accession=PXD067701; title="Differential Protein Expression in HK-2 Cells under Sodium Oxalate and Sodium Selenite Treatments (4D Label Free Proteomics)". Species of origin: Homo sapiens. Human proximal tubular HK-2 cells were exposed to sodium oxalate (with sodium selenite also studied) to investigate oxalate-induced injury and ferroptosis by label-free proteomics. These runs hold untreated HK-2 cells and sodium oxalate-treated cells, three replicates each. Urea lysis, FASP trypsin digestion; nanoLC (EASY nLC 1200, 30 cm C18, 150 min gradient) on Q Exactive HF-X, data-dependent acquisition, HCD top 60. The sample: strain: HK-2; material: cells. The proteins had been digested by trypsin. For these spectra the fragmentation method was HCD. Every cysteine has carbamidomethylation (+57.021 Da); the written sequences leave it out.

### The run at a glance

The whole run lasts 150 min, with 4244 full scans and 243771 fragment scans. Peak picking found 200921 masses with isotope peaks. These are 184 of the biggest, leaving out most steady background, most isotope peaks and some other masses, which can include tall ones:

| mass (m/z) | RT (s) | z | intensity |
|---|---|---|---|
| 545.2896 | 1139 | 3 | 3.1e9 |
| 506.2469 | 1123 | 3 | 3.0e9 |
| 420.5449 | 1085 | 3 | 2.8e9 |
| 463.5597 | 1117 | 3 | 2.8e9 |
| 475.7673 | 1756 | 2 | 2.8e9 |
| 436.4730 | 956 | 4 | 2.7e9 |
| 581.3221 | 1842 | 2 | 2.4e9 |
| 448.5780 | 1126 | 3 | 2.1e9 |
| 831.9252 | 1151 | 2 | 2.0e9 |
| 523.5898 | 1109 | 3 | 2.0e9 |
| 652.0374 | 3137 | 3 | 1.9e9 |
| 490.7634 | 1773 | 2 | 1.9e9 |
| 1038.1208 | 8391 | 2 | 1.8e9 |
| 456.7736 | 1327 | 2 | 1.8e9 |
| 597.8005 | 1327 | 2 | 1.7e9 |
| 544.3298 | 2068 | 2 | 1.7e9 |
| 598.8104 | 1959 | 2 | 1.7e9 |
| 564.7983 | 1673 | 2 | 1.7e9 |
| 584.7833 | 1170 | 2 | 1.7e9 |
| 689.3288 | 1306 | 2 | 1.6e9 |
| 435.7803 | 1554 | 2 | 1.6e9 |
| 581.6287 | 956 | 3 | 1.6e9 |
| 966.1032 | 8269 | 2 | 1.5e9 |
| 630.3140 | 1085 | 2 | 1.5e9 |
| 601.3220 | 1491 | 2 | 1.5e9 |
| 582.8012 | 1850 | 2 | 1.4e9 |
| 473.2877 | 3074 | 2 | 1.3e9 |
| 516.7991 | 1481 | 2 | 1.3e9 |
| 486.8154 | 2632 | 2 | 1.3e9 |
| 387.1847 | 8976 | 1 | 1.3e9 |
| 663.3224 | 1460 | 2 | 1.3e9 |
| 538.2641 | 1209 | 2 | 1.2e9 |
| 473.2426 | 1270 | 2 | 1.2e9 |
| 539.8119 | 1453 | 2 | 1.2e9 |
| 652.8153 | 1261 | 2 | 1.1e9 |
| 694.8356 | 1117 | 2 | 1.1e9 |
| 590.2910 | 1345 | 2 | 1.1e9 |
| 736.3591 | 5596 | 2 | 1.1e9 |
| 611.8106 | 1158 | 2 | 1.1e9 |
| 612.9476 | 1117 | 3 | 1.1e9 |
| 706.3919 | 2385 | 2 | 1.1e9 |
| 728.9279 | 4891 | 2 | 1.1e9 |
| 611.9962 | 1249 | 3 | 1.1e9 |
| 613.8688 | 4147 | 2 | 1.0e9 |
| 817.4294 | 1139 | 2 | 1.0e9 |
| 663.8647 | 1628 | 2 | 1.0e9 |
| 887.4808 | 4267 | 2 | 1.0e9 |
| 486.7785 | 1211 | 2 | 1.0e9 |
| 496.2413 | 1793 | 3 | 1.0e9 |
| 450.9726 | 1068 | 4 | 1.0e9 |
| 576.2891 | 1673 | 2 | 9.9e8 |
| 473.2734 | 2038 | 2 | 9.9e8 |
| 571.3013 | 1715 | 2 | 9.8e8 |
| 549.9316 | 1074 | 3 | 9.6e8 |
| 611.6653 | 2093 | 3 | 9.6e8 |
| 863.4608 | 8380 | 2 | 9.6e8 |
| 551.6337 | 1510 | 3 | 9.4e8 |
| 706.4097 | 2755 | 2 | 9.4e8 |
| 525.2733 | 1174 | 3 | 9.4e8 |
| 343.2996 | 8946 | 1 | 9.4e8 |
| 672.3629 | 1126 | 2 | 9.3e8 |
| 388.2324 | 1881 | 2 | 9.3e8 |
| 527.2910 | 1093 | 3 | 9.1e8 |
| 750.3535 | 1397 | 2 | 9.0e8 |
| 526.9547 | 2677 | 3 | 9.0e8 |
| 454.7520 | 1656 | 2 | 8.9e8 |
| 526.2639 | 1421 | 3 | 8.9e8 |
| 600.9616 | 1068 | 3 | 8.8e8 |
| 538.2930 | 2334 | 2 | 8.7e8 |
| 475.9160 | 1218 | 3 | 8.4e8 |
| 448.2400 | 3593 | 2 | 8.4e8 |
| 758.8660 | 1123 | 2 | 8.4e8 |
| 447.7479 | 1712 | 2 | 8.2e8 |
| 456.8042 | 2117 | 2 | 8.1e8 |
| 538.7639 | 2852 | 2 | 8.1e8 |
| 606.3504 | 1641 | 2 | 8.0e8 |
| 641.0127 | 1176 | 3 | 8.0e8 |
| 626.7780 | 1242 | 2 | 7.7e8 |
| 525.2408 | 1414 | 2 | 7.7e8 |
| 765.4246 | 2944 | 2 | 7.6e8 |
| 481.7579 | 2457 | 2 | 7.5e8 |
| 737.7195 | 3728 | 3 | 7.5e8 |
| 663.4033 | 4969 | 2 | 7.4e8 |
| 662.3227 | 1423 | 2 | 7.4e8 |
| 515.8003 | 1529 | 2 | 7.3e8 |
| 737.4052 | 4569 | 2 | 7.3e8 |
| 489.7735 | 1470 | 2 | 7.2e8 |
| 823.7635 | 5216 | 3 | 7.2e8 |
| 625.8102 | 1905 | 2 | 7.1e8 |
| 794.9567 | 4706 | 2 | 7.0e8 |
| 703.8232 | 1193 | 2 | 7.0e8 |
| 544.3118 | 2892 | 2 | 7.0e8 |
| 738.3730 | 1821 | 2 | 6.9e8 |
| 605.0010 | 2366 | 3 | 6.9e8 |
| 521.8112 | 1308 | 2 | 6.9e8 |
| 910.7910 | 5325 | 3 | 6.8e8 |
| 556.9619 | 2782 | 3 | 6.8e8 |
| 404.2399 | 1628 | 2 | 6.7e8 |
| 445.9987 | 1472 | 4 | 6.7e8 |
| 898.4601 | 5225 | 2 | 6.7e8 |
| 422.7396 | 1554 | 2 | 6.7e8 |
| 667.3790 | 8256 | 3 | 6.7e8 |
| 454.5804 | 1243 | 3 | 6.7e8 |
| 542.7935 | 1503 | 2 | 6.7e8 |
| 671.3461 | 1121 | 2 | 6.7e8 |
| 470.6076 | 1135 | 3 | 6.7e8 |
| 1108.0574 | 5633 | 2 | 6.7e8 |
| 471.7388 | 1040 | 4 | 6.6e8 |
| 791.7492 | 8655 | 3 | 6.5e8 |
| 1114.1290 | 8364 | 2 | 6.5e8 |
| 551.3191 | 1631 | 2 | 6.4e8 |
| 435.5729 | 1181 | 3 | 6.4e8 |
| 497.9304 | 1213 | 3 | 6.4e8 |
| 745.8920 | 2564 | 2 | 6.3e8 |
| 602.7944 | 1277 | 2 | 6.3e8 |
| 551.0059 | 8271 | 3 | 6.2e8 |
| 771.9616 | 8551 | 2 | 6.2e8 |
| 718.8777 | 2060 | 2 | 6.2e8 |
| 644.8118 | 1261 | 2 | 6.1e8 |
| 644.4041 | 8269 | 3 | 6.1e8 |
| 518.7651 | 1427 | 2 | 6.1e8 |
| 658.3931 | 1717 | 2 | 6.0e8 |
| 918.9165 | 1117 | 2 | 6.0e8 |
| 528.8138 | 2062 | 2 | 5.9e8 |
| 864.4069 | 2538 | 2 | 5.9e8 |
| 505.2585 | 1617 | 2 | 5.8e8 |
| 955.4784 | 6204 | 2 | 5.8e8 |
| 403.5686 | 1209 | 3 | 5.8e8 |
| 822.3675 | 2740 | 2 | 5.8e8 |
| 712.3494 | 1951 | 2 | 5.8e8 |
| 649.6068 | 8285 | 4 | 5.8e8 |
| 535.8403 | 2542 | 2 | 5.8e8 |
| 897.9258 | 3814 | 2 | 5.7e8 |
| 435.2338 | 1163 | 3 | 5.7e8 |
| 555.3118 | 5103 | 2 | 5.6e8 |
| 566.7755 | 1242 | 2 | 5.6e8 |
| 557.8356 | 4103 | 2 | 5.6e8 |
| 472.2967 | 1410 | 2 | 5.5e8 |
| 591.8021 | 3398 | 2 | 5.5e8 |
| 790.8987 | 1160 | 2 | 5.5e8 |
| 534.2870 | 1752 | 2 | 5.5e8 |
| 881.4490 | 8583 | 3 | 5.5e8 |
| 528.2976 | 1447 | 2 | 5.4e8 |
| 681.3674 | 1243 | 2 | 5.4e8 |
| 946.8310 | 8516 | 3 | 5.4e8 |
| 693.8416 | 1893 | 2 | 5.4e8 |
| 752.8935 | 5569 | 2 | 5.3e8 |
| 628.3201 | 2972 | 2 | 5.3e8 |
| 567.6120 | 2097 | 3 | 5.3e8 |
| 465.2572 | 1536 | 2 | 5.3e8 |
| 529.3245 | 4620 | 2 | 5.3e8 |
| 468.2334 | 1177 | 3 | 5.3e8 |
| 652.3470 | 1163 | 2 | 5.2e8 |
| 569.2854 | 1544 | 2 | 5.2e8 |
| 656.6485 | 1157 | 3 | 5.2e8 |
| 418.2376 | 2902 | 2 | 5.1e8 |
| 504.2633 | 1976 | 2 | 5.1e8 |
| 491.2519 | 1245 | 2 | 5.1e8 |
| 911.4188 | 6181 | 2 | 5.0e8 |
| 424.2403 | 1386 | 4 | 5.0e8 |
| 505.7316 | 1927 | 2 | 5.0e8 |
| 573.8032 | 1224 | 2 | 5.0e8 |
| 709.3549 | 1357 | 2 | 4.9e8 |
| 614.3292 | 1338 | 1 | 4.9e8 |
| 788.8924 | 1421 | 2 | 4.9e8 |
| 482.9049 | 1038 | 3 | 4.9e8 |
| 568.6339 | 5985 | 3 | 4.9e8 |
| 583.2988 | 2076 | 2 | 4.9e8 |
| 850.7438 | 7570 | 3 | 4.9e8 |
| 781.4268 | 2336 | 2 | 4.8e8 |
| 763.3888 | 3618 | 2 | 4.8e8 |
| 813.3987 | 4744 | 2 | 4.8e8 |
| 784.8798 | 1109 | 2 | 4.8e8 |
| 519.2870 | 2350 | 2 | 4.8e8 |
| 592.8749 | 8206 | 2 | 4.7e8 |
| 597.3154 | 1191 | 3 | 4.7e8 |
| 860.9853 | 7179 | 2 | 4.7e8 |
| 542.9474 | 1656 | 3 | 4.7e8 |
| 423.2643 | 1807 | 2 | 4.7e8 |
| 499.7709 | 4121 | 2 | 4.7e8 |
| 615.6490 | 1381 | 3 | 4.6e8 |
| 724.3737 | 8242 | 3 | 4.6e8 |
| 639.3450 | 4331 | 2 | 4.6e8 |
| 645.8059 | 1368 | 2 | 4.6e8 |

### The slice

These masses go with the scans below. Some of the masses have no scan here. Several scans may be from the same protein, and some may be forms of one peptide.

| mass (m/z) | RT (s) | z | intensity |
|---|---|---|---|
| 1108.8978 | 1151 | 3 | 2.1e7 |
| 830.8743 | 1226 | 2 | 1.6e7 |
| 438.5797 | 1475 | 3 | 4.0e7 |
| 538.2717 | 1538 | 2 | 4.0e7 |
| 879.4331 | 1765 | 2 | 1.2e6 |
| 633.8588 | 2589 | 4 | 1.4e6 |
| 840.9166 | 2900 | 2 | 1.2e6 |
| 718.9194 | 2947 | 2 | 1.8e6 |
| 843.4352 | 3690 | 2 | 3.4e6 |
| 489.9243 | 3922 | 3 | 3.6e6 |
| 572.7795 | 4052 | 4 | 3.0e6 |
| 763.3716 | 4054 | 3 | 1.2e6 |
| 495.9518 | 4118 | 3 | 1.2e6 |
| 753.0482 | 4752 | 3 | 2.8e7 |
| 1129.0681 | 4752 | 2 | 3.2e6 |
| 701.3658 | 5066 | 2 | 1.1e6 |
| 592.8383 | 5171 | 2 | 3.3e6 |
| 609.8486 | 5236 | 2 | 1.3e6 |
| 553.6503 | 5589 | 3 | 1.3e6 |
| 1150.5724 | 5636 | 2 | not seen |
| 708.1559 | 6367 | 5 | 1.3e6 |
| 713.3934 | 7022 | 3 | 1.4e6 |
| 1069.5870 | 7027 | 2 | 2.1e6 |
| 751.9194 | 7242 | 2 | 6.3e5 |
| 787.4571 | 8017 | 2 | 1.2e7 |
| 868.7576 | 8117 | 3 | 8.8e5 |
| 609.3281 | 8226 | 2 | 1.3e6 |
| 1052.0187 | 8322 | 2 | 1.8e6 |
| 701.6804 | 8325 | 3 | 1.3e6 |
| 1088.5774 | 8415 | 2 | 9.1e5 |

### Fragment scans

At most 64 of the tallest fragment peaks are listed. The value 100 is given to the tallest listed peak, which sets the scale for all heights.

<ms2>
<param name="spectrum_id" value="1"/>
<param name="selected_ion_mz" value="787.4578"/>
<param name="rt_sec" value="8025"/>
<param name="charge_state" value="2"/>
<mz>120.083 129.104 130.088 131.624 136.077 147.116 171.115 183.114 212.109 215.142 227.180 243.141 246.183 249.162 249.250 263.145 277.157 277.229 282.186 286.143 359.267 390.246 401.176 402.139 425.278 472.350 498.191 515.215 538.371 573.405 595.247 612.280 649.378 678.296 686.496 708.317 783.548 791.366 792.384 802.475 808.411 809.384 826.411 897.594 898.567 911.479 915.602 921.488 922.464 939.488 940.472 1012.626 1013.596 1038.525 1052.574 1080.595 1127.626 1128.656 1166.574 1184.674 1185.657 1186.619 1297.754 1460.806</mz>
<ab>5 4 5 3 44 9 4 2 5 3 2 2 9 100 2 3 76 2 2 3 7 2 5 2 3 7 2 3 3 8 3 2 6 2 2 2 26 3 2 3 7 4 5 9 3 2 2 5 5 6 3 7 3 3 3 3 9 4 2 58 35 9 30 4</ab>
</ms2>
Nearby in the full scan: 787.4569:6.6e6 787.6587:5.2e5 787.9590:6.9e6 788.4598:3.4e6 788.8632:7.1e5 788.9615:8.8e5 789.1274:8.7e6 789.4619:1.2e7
What it could be:
- IYIGDDNPLTLIVK - firm, 99%
Fragment ions:
129.104  y_1-H2O
130.088  y_1-NH3
136.077  imm Y
147.116  y_1
171.115  IG internal
215.142  LT internal
227.180  LI internal
246.183  y_2
249.162  a_2
277.157  b_2
286.143  IGD internal
359.267  y_3
390.246  b_3
425.278  PLTL internal
472.350  y_4
573.405  y_5
649.378  y_12++
686.496  y_6
783.548  y_7
791.366  b_7
897.594  y_8
1012.626  y_9
1127.626  y_10
1184.674  y_11
1297.754  y_12
1460.806  y_13

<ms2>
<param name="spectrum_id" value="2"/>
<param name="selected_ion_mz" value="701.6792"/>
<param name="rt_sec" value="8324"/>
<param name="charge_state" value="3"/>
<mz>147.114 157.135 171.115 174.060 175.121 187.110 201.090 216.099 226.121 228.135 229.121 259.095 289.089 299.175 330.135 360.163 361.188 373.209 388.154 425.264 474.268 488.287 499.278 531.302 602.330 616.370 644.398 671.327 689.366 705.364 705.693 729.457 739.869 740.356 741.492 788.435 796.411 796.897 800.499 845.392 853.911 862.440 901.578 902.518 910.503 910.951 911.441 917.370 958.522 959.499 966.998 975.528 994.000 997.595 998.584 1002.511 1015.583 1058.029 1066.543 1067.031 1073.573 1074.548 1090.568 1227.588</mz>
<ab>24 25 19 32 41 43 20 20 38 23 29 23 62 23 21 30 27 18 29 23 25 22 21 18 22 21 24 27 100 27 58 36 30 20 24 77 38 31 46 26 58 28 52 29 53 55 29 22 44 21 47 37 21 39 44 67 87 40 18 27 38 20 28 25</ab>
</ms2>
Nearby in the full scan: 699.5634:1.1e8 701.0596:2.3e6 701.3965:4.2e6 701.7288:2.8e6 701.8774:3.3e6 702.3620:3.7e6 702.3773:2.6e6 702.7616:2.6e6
What it could be:
- WNPDCLMIDGLVSQLGER - firm, 99%
Fragment ions:
175.121  y_1
229.121  y_4-NH3++
361.188  y_3
474.268  y_4
602.330  y_5
689.366  y_6
788.435  y_7
917.370  b_7
1073.573  y_10

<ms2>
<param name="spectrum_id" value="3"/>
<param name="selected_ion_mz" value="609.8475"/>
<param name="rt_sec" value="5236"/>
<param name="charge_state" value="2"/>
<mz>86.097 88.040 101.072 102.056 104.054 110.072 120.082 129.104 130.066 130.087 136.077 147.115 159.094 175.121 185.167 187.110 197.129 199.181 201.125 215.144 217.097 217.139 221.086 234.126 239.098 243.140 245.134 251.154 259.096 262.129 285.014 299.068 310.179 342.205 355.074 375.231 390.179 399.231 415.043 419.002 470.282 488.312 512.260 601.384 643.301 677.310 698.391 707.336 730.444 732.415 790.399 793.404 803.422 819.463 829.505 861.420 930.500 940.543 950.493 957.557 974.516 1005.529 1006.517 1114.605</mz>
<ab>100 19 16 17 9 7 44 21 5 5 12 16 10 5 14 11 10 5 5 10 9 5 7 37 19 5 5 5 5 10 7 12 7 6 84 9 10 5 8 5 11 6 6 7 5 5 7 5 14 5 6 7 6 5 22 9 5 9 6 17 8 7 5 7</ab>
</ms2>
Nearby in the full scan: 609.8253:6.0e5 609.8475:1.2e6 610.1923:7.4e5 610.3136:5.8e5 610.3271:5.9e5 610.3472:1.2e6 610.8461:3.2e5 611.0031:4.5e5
What it could be:
- NFQVELLLDK - firm, 99%
Fragment ions:
86.097  imm L/I
88.040  imm D
101.072  imm Q
102.056  imm E
120.082  imm F
129.104  y_1-H2O
130.087  y_1-NH3
147.115  y_1
234.126  a_2
342.205  VEL internal
375.231  y_3
390.179  b_3
470.282  y_8-H2O++
488.312  y_4
601.384  y_5
730.444  y_6
829.505  y_7
940.543  y_8-NH3
957.557  b_8

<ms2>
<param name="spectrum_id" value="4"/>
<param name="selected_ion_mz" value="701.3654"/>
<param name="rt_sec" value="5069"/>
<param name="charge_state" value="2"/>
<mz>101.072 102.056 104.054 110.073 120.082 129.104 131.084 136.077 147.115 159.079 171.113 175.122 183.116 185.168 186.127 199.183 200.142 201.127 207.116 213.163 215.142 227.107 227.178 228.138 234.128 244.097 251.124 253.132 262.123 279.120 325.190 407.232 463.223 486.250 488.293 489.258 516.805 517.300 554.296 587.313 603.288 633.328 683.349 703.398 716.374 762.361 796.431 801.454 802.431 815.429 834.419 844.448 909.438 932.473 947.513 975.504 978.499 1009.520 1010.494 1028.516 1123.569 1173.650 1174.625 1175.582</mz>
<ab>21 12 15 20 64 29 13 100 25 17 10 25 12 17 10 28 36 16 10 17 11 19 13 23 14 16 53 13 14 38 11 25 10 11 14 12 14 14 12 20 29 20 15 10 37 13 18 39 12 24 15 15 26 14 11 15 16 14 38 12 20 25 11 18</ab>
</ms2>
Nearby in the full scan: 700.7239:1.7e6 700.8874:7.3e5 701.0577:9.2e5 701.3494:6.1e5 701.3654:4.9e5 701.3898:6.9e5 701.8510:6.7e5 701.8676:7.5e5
What it could be:
- SASFNVIEFPYK - fair, 80%
Fragment ions:
102.056  imm E
120.082  imm F
129.104  y_1-H2O
131.084  a_2
136.077  imm Y
147.115  y_1
159.079  b_2
407.232  y_3
554.296  y_4
683.349  y_5
796.431  y_6
1009.520  y_8

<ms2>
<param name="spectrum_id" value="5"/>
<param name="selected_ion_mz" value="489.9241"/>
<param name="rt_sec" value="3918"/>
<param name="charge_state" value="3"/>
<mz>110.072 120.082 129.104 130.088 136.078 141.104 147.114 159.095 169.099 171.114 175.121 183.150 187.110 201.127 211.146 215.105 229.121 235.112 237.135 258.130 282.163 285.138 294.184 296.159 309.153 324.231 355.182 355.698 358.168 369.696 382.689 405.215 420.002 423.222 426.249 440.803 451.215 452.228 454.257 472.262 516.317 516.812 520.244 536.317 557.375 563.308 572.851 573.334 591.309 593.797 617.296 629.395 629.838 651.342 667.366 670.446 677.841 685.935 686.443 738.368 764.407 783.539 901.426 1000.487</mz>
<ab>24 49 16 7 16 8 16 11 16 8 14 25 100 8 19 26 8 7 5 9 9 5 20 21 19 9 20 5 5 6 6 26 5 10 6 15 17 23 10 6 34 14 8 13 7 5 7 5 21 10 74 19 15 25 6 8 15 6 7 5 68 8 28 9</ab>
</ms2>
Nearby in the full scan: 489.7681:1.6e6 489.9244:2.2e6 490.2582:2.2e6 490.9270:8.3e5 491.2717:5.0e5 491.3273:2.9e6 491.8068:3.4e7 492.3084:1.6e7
What it could be:
- LPAWVHFPDTER - firm, 99%
Fragment ions:
110.072  imm H
120.082  imm F
159.095  imm W
175.121  y_1
183.150  a_2
211.146  b_2
309.153  y_5++
355.182  PAW internal
382.689  y_6++
405.215  y_3
423.222  WVH internal
451.215  y_7++
452.228  y_11+++
520.244  y_4
591.309  PAWVH internal
593.797  y_9++
617.296  y_5
677.841  y_11++
901.426  y_7
1000.487  y_8

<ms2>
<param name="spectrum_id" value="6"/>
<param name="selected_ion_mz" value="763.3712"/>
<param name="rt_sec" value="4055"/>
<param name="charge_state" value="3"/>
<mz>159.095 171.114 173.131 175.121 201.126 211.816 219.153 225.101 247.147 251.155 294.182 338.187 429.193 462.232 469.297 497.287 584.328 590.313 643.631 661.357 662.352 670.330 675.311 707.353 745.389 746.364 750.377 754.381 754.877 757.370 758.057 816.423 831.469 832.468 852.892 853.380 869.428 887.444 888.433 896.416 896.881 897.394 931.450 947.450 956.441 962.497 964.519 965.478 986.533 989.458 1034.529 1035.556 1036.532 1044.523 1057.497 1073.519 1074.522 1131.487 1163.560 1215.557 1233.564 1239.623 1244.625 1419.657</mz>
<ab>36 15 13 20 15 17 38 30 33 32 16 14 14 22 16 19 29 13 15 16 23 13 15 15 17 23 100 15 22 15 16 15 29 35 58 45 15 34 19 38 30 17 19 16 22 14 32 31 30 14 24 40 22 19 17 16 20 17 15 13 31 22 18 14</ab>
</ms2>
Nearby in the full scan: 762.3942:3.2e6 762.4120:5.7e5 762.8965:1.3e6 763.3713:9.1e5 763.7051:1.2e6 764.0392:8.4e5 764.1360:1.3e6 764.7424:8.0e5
What it could be:
- FVLHSPGMSVCWHPEETFK - good, 90%
Fragment ions:
159.095  imm W
219.153  a_2
247.147  b_2
294.182  y_2
338.187  LHS internal
469.297  a_4
497.287  b_4
584.328  b_5
643.631  y_16+++
750.377  y_6
757.370  precursor-H2O+++
852.892  y_14++
869.428  b_8
887.444  y_7
896.416  y_15++
947.450  b_16++
956.441  y_16-NH3++
1073.519  y_8
1074.522  y_8 M+1
1215.557  b_11
1233.564  y_9
1419.657  y_11

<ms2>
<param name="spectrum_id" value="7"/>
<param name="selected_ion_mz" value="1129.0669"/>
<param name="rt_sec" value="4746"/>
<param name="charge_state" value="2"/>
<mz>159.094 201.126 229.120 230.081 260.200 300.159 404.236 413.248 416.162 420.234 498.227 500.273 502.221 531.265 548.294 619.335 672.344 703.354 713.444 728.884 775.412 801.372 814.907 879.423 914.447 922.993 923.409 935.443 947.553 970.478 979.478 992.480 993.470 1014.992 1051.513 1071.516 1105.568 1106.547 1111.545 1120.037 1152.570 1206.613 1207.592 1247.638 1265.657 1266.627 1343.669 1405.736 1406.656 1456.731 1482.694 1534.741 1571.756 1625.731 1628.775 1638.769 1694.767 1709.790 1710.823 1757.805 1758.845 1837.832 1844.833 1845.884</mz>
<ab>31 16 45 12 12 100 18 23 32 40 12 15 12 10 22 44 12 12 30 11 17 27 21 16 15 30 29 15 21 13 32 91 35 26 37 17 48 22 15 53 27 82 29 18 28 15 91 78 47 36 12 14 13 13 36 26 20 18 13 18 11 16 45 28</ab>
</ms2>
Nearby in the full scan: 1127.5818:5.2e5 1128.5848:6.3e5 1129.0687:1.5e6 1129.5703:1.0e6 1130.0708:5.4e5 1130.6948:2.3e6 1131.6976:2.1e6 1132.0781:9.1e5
What it could be:
- DLALSEGDIHTLGCGVAQCLK - firm, 99%
Fragment ions:
201.126  a_2
229.120  b_2
260.200  y_2
300.159  b_3
413.248  b_4
420.234  y_3
500.273  b_5
531.265  y_4-NH3
548.294  y_4
619.335  y_5
672.344  y_12++
728.884  y_13++
775.412  y_7
801.372  b_8
814.907  y_15++
879.423  y_16++
914.447  b_9
935.443  y_8
970.478  y_18-H2O++
979.478  y_18++
992.480  y_9
1014.992  y_19++
1051.513  b_10
1105.568  y_10
1120.037  precursor-H2O++
1152.570  b_11
1206.613  y_11
1247.638  b_12-H2O
1265.657  b_12
1343.669  y_12
1456.731  y_13
1482.694  b_14
1571.756  y_14
1628.775  y_15
1638.769  b_16
1709.790  b_17
1757.805  y_16
1844.833  y_17

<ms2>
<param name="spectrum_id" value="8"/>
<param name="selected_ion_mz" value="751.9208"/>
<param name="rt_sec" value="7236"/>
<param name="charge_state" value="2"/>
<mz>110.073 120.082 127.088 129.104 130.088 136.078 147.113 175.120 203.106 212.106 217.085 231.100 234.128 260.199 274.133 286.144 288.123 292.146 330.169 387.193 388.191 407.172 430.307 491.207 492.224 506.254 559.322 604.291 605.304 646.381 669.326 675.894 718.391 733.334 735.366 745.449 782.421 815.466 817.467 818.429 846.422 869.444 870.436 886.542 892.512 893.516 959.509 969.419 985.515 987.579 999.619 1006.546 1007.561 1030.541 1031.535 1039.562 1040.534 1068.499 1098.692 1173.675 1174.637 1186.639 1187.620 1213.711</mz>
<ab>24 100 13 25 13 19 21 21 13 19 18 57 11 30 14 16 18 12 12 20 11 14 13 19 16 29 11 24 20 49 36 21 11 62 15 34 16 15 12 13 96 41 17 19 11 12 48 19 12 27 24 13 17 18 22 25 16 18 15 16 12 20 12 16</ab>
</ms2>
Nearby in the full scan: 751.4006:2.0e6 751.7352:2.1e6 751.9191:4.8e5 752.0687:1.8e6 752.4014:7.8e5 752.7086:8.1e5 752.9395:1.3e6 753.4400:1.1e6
What it could be:
- TEVWGLVLLSEEK - firm, 99%
Fragment ions:
129.104  y_1-H2O
130.088  y_1-NH3
147.113  y_1
203.106  a_2
231.100  b_2
330.169  b_3
387.193  y_3-H2O
492.224  y_4
605.304  y_5
718.391  y_6
817.467  y_7
987.579  y_9
1173.675  y_10

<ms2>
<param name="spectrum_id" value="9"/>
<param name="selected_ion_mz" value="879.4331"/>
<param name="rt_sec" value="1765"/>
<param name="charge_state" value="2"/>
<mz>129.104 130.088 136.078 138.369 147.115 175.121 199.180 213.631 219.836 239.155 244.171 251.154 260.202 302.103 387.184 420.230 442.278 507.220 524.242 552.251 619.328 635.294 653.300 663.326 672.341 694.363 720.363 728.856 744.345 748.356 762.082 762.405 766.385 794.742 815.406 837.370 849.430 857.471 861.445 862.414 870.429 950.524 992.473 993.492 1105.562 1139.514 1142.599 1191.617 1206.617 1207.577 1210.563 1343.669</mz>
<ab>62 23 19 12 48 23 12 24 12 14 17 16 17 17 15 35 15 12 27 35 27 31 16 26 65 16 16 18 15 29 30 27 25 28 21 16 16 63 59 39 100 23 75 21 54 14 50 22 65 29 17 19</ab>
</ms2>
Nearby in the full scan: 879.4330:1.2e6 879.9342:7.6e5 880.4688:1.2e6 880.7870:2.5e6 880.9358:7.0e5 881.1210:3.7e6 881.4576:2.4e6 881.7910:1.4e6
Relative to scan 7, this peptide measures about 499.27 Da lighter. Shared peaks include that scan's y_2, y_3, y_5, y_9, y_10, y_11, y_12 and y_12++. Moved by the same mass: that scan's b_8 to 302.103 (b_3 here), b_10 to 552.251 (b_5 here), b_11 to 653.300 (b_6 here), b_12 to 766.385 (b_7 here), b_16 to 1139.514 (b_11 here).
What it could be:
- EGDIHTLGCGVAQCLK - firm, 99%
Fragment ions:
129.104  y_1-H2O
130.088  y_1-NH3
147.115  y_1
251.154  IH internal
260.202  y_2
302.103  b_3
420.230  y_3
552.251  b_5
619.328  y_5
635.294  b_6-H2O
653.300  b_6
663.326  y_12-H2O++
672.341  y_12++
720.363  y_13-NH3++
748.356  b_7-H2O
766.385  b_7
870.429  precursor-H2O++
992.473  y_9
1105.562  y_10
1139.514  b_11
1206.617  y_11
1210.563  b_12
1343.669  y_12

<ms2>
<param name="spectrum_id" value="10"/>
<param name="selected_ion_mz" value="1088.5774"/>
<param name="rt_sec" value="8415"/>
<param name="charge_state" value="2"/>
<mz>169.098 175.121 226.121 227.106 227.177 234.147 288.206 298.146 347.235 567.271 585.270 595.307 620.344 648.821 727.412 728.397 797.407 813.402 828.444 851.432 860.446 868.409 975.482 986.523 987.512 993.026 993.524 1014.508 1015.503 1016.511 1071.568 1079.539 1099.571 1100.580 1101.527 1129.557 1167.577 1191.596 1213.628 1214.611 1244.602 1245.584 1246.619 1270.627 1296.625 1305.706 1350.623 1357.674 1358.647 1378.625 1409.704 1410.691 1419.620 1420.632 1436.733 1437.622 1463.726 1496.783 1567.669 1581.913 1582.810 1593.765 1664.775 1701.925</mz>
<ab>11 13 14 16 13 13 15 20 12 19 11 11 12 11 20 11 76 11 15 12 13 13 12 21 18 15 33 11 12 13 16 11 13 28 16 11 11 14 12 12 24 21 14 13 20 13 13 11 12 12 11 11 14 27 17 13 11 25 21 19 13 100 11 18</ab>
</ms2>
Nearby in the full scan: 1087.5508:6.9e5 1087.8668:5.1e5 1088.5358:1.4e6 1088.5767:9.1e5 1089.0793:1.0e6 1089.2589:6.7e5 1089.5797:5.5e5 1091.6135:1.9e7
What it could be:
- ILACHGTDSVLELFCILSK - firm, 99%
Fragment ions:
227.177  b_2
234.147  y_2
347.235  y_3
595.307  b_5
620.344  y_5
648.821  b_12++
851.432  y_15-NH3++
868.409  b_8
975.482  y_17++
1015.503  b_18++
1079.539  precursor-H2O++
1167.577  b_11
1296.625  b_12
1409.704  b_13

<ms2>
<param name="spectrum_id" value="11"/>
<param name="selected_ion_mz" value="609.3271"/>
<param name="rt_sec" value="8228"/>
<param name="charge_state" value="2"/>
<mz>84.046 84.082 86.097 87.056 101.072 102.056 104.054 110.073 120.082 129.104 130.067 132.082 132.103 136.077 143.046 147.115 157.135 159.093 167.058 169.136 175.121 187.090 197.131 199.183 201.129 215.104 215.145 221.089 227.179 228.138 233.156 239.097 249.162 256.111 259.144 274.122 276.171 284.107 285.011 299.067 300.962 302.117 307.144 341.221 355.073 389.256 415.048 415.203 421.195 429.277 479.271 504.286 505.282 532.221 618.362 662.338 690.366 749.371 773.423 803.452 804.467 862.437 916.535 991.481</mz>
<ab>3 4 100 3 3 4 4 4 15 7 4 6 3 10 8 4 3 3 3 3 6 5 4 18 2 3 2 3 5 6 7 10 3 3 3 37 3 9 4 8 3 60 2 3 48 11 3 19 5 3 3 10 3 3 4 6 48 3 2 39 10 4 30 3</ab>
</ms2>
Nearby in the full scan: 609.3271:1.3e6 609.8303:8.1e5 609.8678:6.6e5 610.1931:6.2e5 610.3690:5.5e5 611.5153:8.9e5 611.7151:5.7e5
What it could be:
- DWLIWDITR - firm, 99%
Fragment ions:
86.097  imm L/I
159.093  imm W
175.121  y_1
199.183  LI-CO internal
227.179  LI internal
259.144  y_2-NH3
274.122  a_2
276.171  y_2
284.107  b_2-H2O
302.117  b_2
389.256  y_3
415.203  b_3
504.286  y_4
690.366  y_5
803.452  y_6
916.535  y_7

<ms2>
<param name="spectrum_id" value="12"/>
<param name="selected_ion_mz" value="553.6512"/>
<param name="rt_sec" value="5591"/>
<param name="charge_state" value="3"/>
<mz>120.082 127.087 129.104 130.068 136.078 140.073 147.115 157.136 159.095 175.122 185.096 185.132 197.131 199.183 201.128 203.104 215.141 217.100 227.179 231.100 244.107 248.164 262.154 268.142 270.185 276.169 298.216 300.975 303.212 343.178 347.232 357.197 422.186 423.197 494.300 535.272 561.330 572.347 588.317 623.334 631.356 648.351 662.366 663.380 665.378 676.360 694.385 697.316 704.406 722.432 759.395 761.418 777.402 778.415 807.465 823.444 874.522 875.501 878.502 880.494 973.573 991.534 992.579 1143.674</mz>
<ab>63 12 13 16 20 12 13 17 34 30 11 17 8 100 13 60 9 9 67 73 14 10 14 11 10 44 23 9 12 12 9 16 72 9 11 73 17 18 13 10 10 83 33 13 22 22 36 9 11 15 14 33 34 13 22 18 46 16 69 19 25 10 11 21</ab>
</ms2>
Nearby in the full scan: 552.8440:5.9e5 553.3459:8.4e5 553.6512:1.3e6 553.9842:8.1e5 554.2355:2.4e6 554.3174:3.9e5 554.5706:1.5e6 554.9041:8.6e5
Compared with scan 8, the neutral mass is about 156.10 Da heavier. Shared peaks include that scan's b_2. Shifted by that mass: that scan's y_1 to 303.212 (y_2 here), y_5 to 761.418 (y_6 here), y_7 to 973.573 (y_8 here), y_9 to 1143.674 (y_10 here).
What it could be:
- TEVWGLVLLSEEKR - firm, 99%
Fragment ions:
175.122  y_1
203.104  a_2
231.100  b_2
303.212  y_2
572.347  y_10++
665.378  y_11++
761.418  y_6
880.494  b_8-H2O
973.573  y_8
1143.674  y_10

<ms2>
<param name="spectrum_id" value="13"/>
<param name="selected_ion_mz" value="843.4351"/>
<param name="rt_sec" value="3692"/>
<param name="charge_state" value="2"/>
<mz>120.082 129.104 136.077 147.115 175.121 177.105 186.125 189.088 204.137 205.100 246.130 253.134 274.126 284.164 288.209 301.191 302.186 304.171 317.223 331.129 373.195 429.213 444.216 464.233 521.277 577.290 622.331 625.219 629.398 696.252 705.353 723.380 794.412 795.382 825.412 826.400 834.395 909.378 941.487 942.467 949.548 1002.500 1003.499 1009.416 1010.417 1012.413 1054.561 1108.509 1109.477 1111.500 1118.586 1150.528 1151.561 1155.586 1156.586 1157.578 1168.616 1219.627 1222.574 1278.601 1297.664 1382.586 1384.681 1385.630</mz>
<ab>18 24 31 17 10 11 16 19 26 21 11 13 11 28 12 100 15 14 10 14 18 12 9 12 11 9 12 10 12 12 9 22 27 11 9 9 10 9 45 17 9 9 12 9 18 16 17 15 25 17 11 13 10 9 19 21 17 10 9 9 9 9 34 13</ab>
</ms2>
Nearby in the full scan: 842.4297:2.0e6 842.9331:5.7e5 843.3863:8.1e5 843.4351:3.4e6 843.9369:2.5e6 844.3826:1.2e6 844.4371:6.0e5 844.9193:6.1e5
What it could be:
- STISENLFATTGYPGK - firm, 99%
Fragment ions:
120.082  imm F
129.104  y_1-H2O
136.077  imm Y
147.115  y_1
186.125  y_2-H2O
189.088  b_2
204.137  y_2
284.164  b_3-H2O
301.191  y_3
331.129  SEN internal
444.216  ISEN internal
521.277  y_5
622.331  y_6
705.353  y_7-H2O
723.380  y_7
794.412  y_8
941.487  y_9
1054.561  y_10
1151.561  y_11-NH3
1168.616  y_11
1297.664  y_12
1384.681  y_13

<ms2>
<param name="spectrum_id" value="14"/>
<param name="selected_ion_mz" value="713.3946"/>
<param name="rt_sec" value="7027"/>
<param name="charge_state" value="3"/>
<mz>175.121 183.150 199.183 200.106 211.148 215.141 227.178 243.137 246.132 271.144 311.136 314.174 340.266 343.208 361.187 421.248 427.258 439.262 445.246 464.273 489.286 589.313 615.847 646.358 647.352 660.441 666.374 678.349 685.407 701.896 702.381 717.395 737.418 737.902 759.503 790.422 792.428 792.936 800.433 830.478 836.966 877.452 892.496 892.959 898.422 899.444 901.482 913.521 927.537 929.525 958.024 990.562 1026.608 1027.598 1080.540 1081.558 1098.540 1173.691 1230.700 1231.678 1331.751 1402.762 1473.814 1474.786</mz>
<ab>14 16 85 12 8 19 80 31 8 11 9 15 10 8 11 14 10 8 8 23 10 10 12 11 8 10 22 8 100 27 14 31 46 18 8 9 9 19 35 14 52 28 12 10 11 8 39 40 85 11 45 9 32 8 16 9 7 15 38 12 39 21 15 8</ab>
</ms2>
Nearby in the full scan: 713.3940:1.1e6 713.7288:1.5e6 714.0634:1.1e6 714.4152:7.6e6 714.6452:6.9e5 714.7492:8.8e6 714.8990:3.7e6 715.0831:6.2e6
What it could be:
- EPTPSIASDISLPIATQELR - good, 90%
Fragment ions:
175.121  y_1
464.273  y_8++
646.358  y_5
678.349  b_7-H2O
717.395  y_6
830.478  y_7
898.422  b_9
927.537  y_8
1080.540  b_11-H2O
1098.540  b_11
1474.786  b_15-H2O

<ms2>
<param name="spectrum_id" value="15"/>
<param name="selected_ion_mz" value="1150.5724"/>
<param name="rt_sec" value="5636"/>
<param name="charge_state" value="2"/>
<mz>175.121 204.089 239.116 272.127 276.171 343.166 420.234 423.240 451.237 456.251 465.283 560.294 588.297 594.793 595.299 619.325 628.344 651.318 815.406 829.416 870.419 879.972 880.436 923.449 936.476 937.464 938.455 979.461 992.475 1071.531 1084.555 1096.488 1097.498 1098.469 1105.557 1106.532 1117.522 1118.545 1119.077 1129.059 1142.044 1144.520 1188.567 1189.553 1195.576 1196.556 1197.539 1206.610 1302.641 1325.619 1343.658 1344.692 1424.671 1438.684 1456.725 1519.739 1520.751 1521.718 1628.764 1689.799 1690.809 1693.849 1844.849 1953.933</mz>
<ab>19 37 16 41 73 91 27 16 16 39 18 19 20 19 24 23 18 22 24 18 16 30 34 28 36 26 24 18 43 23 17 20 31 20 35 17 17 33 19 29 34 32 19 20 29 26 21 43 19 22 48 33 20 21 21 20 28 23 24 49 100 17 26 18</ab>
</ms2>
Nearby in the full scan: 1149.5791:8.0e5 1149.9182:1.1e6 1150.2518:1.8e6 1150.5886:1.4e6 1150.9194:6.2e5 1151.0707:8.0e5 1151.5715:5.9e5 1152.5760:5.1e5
Compared with scan 7, this peptide measures about 43.01 Da heavier. The peaks in common include scan 7's y_9, y_10, y_11, y_12, y_13, y_15, y_17 and y_18++. Shifted by that mass: scan 7's b_2 to 272.127, b_3 to 343.166, b_4 to 456.251, b_11 to 1195.576.
What it could be:
- [Carbamyl]-DLALSEGDIHTLGCGVAQCLK - good, 85%
Fragment ions:
272.127  b_2
343.166  b_3
420.234  y_3
456.251  b_4
465.283  IHTL internal
594.793  y_11-H2O++
595.299  y_11-NH3++
619.325  y_5
870.419  y_16-H2O++
979.461  y_18++
992.475  y_9
1071.531  y_20++
1105.557  y_10
1142.044  precursor-NH3++
1188.567  y_11-H2O
1189.553  y_11-NH3
1195.576  b_11
1206.610  y_11
1325.619  y_12-H2O
1343.658  y_12
1456.725  y_13
1628.764  y_15
1844.849  y_17

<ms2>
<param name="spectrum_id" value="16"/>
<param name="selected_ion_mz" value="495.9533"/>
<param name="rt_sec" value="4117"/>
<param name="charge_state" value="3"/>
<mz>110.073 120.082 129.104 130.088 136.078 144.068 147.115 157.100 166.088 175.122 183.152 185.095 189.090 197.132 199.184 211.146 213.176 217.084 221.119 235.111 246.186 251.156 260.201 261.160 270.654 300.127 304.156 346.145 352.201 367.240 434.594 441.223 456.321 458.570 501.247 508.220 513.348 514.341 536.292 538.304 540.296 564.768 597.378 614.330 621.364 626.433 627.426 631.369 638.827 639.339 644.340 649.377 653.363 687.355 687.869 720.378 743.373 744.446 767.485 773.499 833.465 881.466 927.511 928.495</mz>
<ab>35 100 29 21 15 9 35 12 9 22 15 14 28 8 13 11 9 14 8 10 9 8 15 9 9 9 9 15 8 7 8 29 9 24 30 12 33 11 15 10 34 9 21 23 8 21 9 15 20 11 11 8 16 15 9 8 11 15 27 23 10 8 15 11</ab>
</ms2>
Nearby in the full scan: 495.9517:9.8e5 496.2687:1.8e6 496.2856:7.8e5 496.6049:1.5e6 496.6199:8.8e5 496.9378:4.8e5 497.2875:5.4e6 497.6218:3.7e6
What it could be:
- SPHGILDILVHER - fair, 80%
Fragment ions:
110.073  imm H
157.100  a_2
175.122  y_1
185.095  b_2
221.119  y_3++
270.654  y_4++
441.223  y_3
540.296  y_4
720.378  b_7
833.465  b_8

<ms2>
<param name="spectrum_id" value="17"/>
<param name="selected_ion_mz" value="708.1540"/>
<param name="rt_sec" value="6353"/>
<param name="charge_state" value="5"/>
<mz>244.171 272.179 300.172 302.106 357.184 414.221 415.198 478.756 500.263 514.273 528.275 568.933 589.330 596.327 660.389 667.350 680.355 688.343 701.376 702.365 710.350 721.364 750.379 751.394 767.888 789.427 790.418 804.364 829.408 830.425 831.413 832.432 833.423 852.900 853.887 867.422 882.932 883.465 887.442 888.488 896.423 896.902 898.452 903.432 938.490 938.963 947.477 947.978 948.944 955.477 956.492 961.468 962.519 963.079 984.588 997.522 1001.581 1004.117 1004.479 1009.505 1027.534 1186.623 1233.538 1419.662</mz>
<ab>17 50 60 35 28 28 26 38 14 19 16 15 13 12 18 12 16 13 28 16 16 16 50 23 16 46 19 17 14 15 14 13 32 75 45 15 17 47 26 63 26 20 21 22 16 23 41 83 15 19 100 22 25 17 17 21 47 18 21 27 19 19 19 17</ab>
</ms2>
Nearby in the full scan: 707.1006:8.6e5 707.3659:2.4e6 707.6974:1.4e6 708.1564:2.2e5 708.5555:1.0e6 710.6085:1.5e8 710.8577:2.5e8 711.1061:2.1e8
Relative to scan 6, the neutral mass is about 1248.64 Da heavier. The peaks in common include that scan's y_6, y_7, y_11 and y_14++.
What it could be:
- IWNLEGVQTAHFVLHSPGMSVCWHPEETFK - good, 90%
Fragment ions:
272.179  a_2
300.172  b_2
357.184  NLE internal
414.221  b_3
568.933  y_14+++
750.379  y_6
804.364  y_13++
852.900  y_14++
887.442  y_7
1419.662  y_11

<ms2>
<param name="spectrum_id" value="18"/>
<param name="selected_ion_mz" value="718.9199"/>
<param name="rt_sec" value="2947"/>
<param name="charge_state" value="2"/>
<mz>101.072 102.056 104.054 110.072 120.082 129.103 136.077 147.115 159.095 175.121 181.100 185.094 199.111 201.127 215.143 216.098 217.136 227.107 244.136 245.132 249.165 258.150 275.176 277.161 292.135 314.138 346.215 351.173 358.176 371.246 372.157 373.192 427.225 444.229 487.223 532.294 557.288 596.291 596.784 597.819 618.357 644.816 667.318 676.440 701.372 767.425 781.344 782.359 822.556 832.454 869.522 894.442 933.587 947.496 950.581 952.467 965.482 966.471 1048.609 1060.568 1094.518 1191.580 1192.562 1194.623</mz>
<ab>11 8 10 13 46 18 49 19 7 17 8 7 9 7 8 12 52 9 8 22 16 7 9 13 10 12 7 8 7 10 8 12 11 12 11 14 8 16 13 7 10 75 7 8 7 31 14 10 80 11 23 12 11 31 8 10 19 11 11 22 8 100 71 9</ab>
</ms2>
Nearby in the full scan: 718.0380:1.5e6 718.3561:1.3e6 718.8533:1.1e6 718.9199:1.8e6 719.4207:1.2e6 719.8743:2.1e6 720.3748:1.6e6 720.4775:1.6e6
What it could be:
- SGVNEQPPVVLAVK - tentative, 45%
Fragment ions:
101.072  imm Q
102.056  imm E
129.103  y_1-H2O
147.115  y_1
358.176  b_4
487.223  b_5
822.556  y_8
933.587  y_9-NH3

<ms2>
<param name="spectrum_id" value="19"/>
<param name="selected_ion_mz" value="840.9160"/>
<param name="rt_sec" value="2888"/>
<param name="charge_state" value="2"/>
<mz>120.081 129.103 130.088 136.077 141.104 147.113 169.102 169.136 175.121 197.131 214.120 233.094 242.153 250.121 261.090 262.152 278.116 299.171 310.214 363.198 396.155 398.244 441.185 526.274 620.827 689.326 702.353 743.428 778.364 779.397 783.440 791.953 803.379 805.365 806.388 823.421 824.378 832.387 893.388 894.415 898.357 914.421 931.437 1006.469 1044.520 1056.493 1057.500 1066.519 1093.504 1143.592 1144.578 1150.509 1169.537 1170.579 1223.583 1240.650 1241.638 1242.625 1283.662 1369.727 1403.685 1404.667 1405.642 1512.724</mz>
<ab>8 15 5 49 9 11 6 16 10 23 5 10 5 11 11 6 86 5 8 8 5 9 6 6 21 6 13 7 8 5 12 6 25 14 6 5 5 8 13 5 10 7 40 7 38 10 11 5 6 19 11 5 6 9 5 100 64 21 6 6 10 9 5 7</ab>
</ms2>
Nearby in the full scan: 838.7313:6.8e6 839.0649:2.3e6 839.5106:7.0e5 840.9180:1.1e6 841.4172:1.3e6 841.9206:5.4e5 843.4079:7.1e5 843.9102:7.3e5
What it could be:
- YNYPVIQNYYTSR - firm, 99%
Fragment ions:
136.077  imm Y
169.136  PV-CO internal
175.121  y_1
197.131  PV internal
242.153  IQ internal
250.121  a_2
261.090  b_2-NH3
262.152  y_2
278.116  b_2
310.214  PVI internal
363.198  y_3
441.185  b_3
526.274  y_4
620.827  y_10++
689.326  y_5
702.353  y_11++
803.379  y_6
832.387  precursor-NH3++
914.421  y_7-NH3
931.437  y_7
1044.520  y_8
1143.592  y_9
1240.650  y_10
1403.685  y_11

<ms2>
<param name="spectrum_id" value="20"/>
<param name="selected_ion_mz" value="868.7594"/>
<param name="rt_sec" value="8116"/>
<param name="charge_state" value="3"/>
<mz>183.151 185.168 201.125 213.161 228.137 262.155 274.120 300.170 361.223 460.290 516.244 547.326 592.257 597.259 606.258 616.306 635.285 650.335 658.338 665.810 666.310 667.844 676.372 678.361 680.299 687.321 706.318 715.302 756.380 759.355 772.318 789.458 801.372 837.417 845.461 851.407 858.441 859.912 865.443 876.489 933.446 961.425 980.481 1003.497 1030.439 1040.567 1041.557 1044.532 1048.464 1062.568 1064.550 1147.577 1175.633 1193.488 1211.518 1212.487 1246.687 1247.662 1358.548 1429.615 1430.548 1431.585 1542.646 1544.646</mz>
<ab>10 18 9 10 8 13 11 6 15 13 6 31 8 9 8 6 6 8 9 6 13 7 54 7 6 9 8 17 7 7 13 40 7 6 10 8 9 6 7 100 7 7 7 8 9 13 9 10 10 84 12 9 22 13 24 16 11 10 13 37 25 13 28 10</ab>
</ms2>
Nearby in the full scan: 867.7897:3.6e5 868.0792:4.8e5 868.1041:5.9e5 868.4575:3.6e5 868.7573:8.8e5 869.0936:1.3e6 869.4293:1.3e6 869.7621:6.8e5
What it could be:
- SGEYLHNCSYFALWSLESVVSR - firm, 99%
Fragment ions:
201.125  SL internal
262.155  y_2
274.120  WS internal
361.223  y_3
460.290  y_4
547.326  y_5
606.258  b_10++
676.372  y_6
687.321  b_6
715.302  b_12++
789.458  y_7
801.372  b_7
876.489  y_8
1044.532  y_9-H2O
1062.568  y_9
1175.633  y_10
1193.488  b_10-H2O
1246.687  y_11
1358.548  b_11
1429.615  b_12
1542.646  b_13

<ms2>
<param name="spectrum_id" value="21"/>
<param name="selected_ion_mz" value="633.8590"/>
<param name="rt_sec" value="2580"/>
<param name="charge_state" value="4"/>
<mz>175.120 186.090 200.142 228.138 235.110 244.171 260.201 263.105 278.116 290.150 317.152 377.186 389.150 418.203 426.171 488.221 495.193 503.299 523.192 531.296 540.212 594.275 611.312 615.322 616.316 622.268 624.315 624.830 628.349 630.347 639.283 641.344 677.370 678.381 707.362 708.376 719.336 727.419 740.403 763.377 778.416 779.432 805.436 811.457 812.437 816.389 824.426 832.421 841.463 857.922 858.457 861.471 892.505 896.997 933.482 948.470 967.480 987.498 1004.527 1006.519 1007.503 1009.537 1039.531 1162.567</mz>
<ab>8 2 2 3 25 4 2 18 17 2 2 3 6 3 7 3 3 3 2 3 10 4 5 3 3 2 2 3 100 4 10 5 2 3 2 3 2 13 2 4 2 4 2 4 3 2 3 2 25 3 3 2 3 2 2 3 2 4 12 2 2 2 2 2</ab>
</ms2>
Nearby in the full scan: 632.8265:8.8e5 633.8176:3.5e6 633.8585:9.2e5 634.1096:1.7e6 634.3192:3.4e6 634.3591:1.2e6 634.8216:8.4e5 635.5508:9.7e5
What it could be:
- RLNQEVALNLKEDHEVEVGVLK - tentative, 60%
Fragment ions:
260.201  y_2
624.315  b_5-NH3
630.347  b_16+++
641.344  b_5
740.403  b_6
811.457  b_7
861.471  y_15++
896.997  y_16++
1009.537  b_17++

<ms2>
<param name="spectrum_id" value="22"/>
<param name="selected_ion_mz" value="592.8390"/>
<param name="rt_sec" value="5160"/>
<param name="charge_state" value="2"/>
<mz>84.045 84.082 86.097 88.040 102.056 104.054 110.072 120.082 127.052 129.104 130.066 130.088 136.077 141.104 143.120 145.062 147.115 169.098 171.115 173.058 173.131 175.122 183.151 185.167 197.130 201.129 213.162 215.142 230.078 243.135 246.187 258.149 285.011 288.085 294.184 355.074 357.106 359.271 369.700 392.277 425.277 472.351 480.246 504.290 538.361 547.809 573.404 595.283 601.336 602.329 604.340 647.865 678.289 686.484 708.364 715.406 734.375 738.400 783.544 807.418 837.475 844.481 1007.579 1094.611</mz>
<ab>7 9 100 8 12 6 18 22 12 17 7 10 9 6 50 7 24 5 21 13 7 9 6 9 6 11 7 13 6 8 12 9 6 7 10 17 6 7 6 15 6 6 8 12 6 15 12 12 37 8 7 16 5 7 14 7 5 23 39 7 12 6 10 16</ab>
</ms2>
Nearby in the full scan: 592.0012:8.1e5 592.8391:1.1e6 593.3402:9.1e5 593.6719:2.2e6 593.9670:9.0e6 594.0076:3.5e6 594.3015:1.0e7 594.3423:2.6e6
Relative to scan 1, the neutral mass is about 389.24 Da lighter. The peaks in common include scan 1's y_1, y_2, y_3, y_4, y_5, y_6 and y_7.
What it could be:
- GDDNPLTLIVK - firm, 99%
Fragment ions:
84.082  imm K-NH3
86.097  imm L/I
88.040  imm D
129.104  y_1-H2O
130.088  y_1-NH3
145.062  a_2
147.115  y_1
173.058  b_2
246.187  y_2
288.085  b_3
359.271  y_3
392.277  y_7++
425.277  PLTL internal
472.351  y_4
573.404  y_5
686.484  y_6
783.544  y_7

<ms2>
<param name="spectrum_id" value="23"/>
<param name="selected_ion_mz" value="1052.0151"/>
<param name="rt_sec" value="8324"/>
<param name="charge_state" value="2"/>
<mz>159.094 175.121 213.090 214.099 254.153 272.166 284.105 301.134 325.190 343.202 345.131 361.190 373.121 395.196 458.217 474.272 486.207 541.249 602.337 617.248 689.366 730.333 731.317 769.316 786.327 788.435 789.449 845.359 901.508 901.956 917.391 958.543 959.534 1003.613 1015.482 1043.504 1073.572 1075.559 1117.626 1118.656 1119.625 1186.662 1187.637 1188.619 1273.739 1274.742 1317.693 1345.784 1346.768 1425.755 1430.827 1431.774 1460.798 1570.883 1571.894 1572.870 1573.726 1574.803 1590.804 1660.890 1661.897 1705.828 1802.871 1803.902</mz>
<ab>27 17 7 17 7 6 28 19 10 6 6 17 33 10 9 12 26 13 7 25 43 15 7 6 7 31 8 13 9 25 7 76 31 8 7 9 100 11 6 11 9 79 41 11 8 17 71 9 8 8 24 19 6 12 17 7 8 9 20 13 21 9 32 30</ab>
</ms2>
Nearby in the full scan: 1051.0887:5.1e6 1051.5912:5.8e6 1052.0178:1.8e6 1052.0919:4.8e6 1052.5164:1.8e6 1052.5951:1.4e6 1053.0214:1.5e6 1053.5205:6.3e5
Same neutral mass as scan 2, at another charge and at about the same time. Shared peaks include that scan's b_7, y_1, y_3, y_4, y_5, y_6, y_7 and y_10.
What it could be:
- WNPDCLMIDGLVSQLGER - firm, 99%
Fragment ions:
159.094  imm W
175.121  y_1
213.090  PD internal
284.105  b_2-NH3
301.134  b_2
361.190  y_3
373.121  PDC internal
474.272  y_4
486.207  PDCL internal
602.337  y_5
617.248  PDCLM internal
689.366  y_6
730.333  PDCLMI internal
769.316  b_6-NH3
786.327  b_6
788.435  y_7
901.508  y_8
901.956  y_16++
917.391  b_7
958.543  y_9
1043.504  precursor-NH3++
1073.572  y_10
1186.662  y_11
1317.693  y_12
1590.804  y_14
1705.828  y_15
1802.871  y_16

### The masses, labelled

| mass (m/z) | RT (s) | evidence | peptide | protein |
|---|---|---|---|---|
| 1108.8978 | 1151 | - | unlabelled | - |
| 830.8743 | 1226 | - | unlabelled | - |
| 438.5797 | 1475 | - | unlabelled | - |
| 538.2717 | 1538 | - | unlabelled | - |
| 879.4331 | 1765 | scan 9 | EGDIHTLGCGVAQCLK | ITGAV |
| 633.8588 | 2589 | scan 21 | RLNQEVALNLKEDHEVEVGVLK (uncertain) | AHCTF1, if the peptide is right |
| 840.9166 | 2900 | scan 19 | YNYPVIQNYYTSR | AHCTF1 |
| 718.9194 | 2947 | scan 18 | SGVNEQPPVVLAVK (only a guess) | AHCTF1, if the peptide is right |
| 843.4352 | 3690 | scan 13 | STISENLFATTGYPGK | NUP37 |
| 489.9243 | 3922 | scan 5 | LPAWVHFPDTER | ESYT2 |
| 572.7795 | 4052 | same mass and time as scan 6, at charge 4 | FVLHSPGMSVCWHPEETFK | NUP37 |
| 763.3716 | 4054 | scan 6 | FVLHSPGMSVCWHPEETFK | NUP37 |
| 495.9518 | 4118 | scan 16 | SPHGILDILVHER (uncertain) | AHCTF1, if the peptide is right |
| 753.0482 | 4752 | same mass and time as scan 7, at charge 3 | DLALSEGDIHTLGCGVAQCLK | ITGAV |
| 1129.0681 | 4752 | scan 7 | DLALSEGDIHTLGCGVAQCLK | ITGAV |
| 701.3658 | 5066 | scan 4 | SASFNVIEFPYK (uncertain) | ITGAV, if the peptide is right |
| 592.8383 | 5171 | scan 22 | GDDNPLTLIVK | ITGAV |
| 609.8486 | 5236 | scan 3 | NFQVELLLDK | ITGAV |
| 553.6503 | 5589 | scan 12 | TEVWGLVLLSEEKR | WDR3 |
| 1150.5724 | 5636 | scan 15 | [Carbamyl]-DLALSEGDIHTLGCGVAQCLK | ITGAV |
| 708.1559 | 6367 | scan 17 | IWNLEGVQTAHFVLHSPGMSVCWHPEETFK | NUP37 |
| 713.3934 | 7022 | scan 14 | EPTPSIASDISLPIATQELR | ESYT2 |
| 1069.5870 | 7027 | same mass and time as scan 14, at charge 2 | EPTPSIASDISLPIATQELR | ESYT2 |
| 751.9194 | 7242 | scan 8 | TEVWGLVLLSEEK | WDR3 |
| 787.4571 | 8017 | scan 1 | IYIGDDNPLTLIVK | ITGAV |
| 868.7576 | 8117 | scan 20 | SGEYLHNCSYFALWSLESVVSR | AHCTF1 |
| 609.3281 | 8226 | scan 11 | DWLIWDITR | NUP37 |
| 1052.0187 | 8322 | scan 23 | WNPDCLMIDGLVSQLGER | AHCTF1 |
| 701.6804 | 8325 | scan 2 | WNPDCLMIDGLVSQLGER | AHCTF1 |
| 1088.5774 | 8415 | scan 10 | ILACHGTDSVLELFCILSK | WDR3 |

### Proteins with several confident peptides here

- Scans 1, 3, 7, 9, 15 and 22: 5 peptides of Integrin alpha-V (ITGAV, P06756). These scans cover residues 522-531, 647-660 and 891-911 of its 1048 residues. Scan 4 may belong here too.
- Scans 2, 19, 20 and 23: 3 peptides of Protein ELYS (AHCTF1, Q8WYP5). These scans cover residues 418-439, 694-706 and 718-735 of its 2266 residues. Scans 16, 18 and 21 may belong here too.
- Scans 5 and 14: 2 peptides of Extended synaptotagmin-2 (ESYT2, A0FGR8). These scans cover residues 183-194 and 751-770 of its 921 residues.
- Scans 6, 11, 13 and 17: 4 peptides of Nucleoporin Nup37 (NUP37, Q8NFH4). These scans cover residues 151-180, 231-239 and 260-275 of its 326 residues.
- Scans 8, 10 and 12: 3 peptides of WD repeat-containing protein 3 (WDR3, Q9UNX4). These scans cover residues 192-205 and 293-311 of its 943 residues.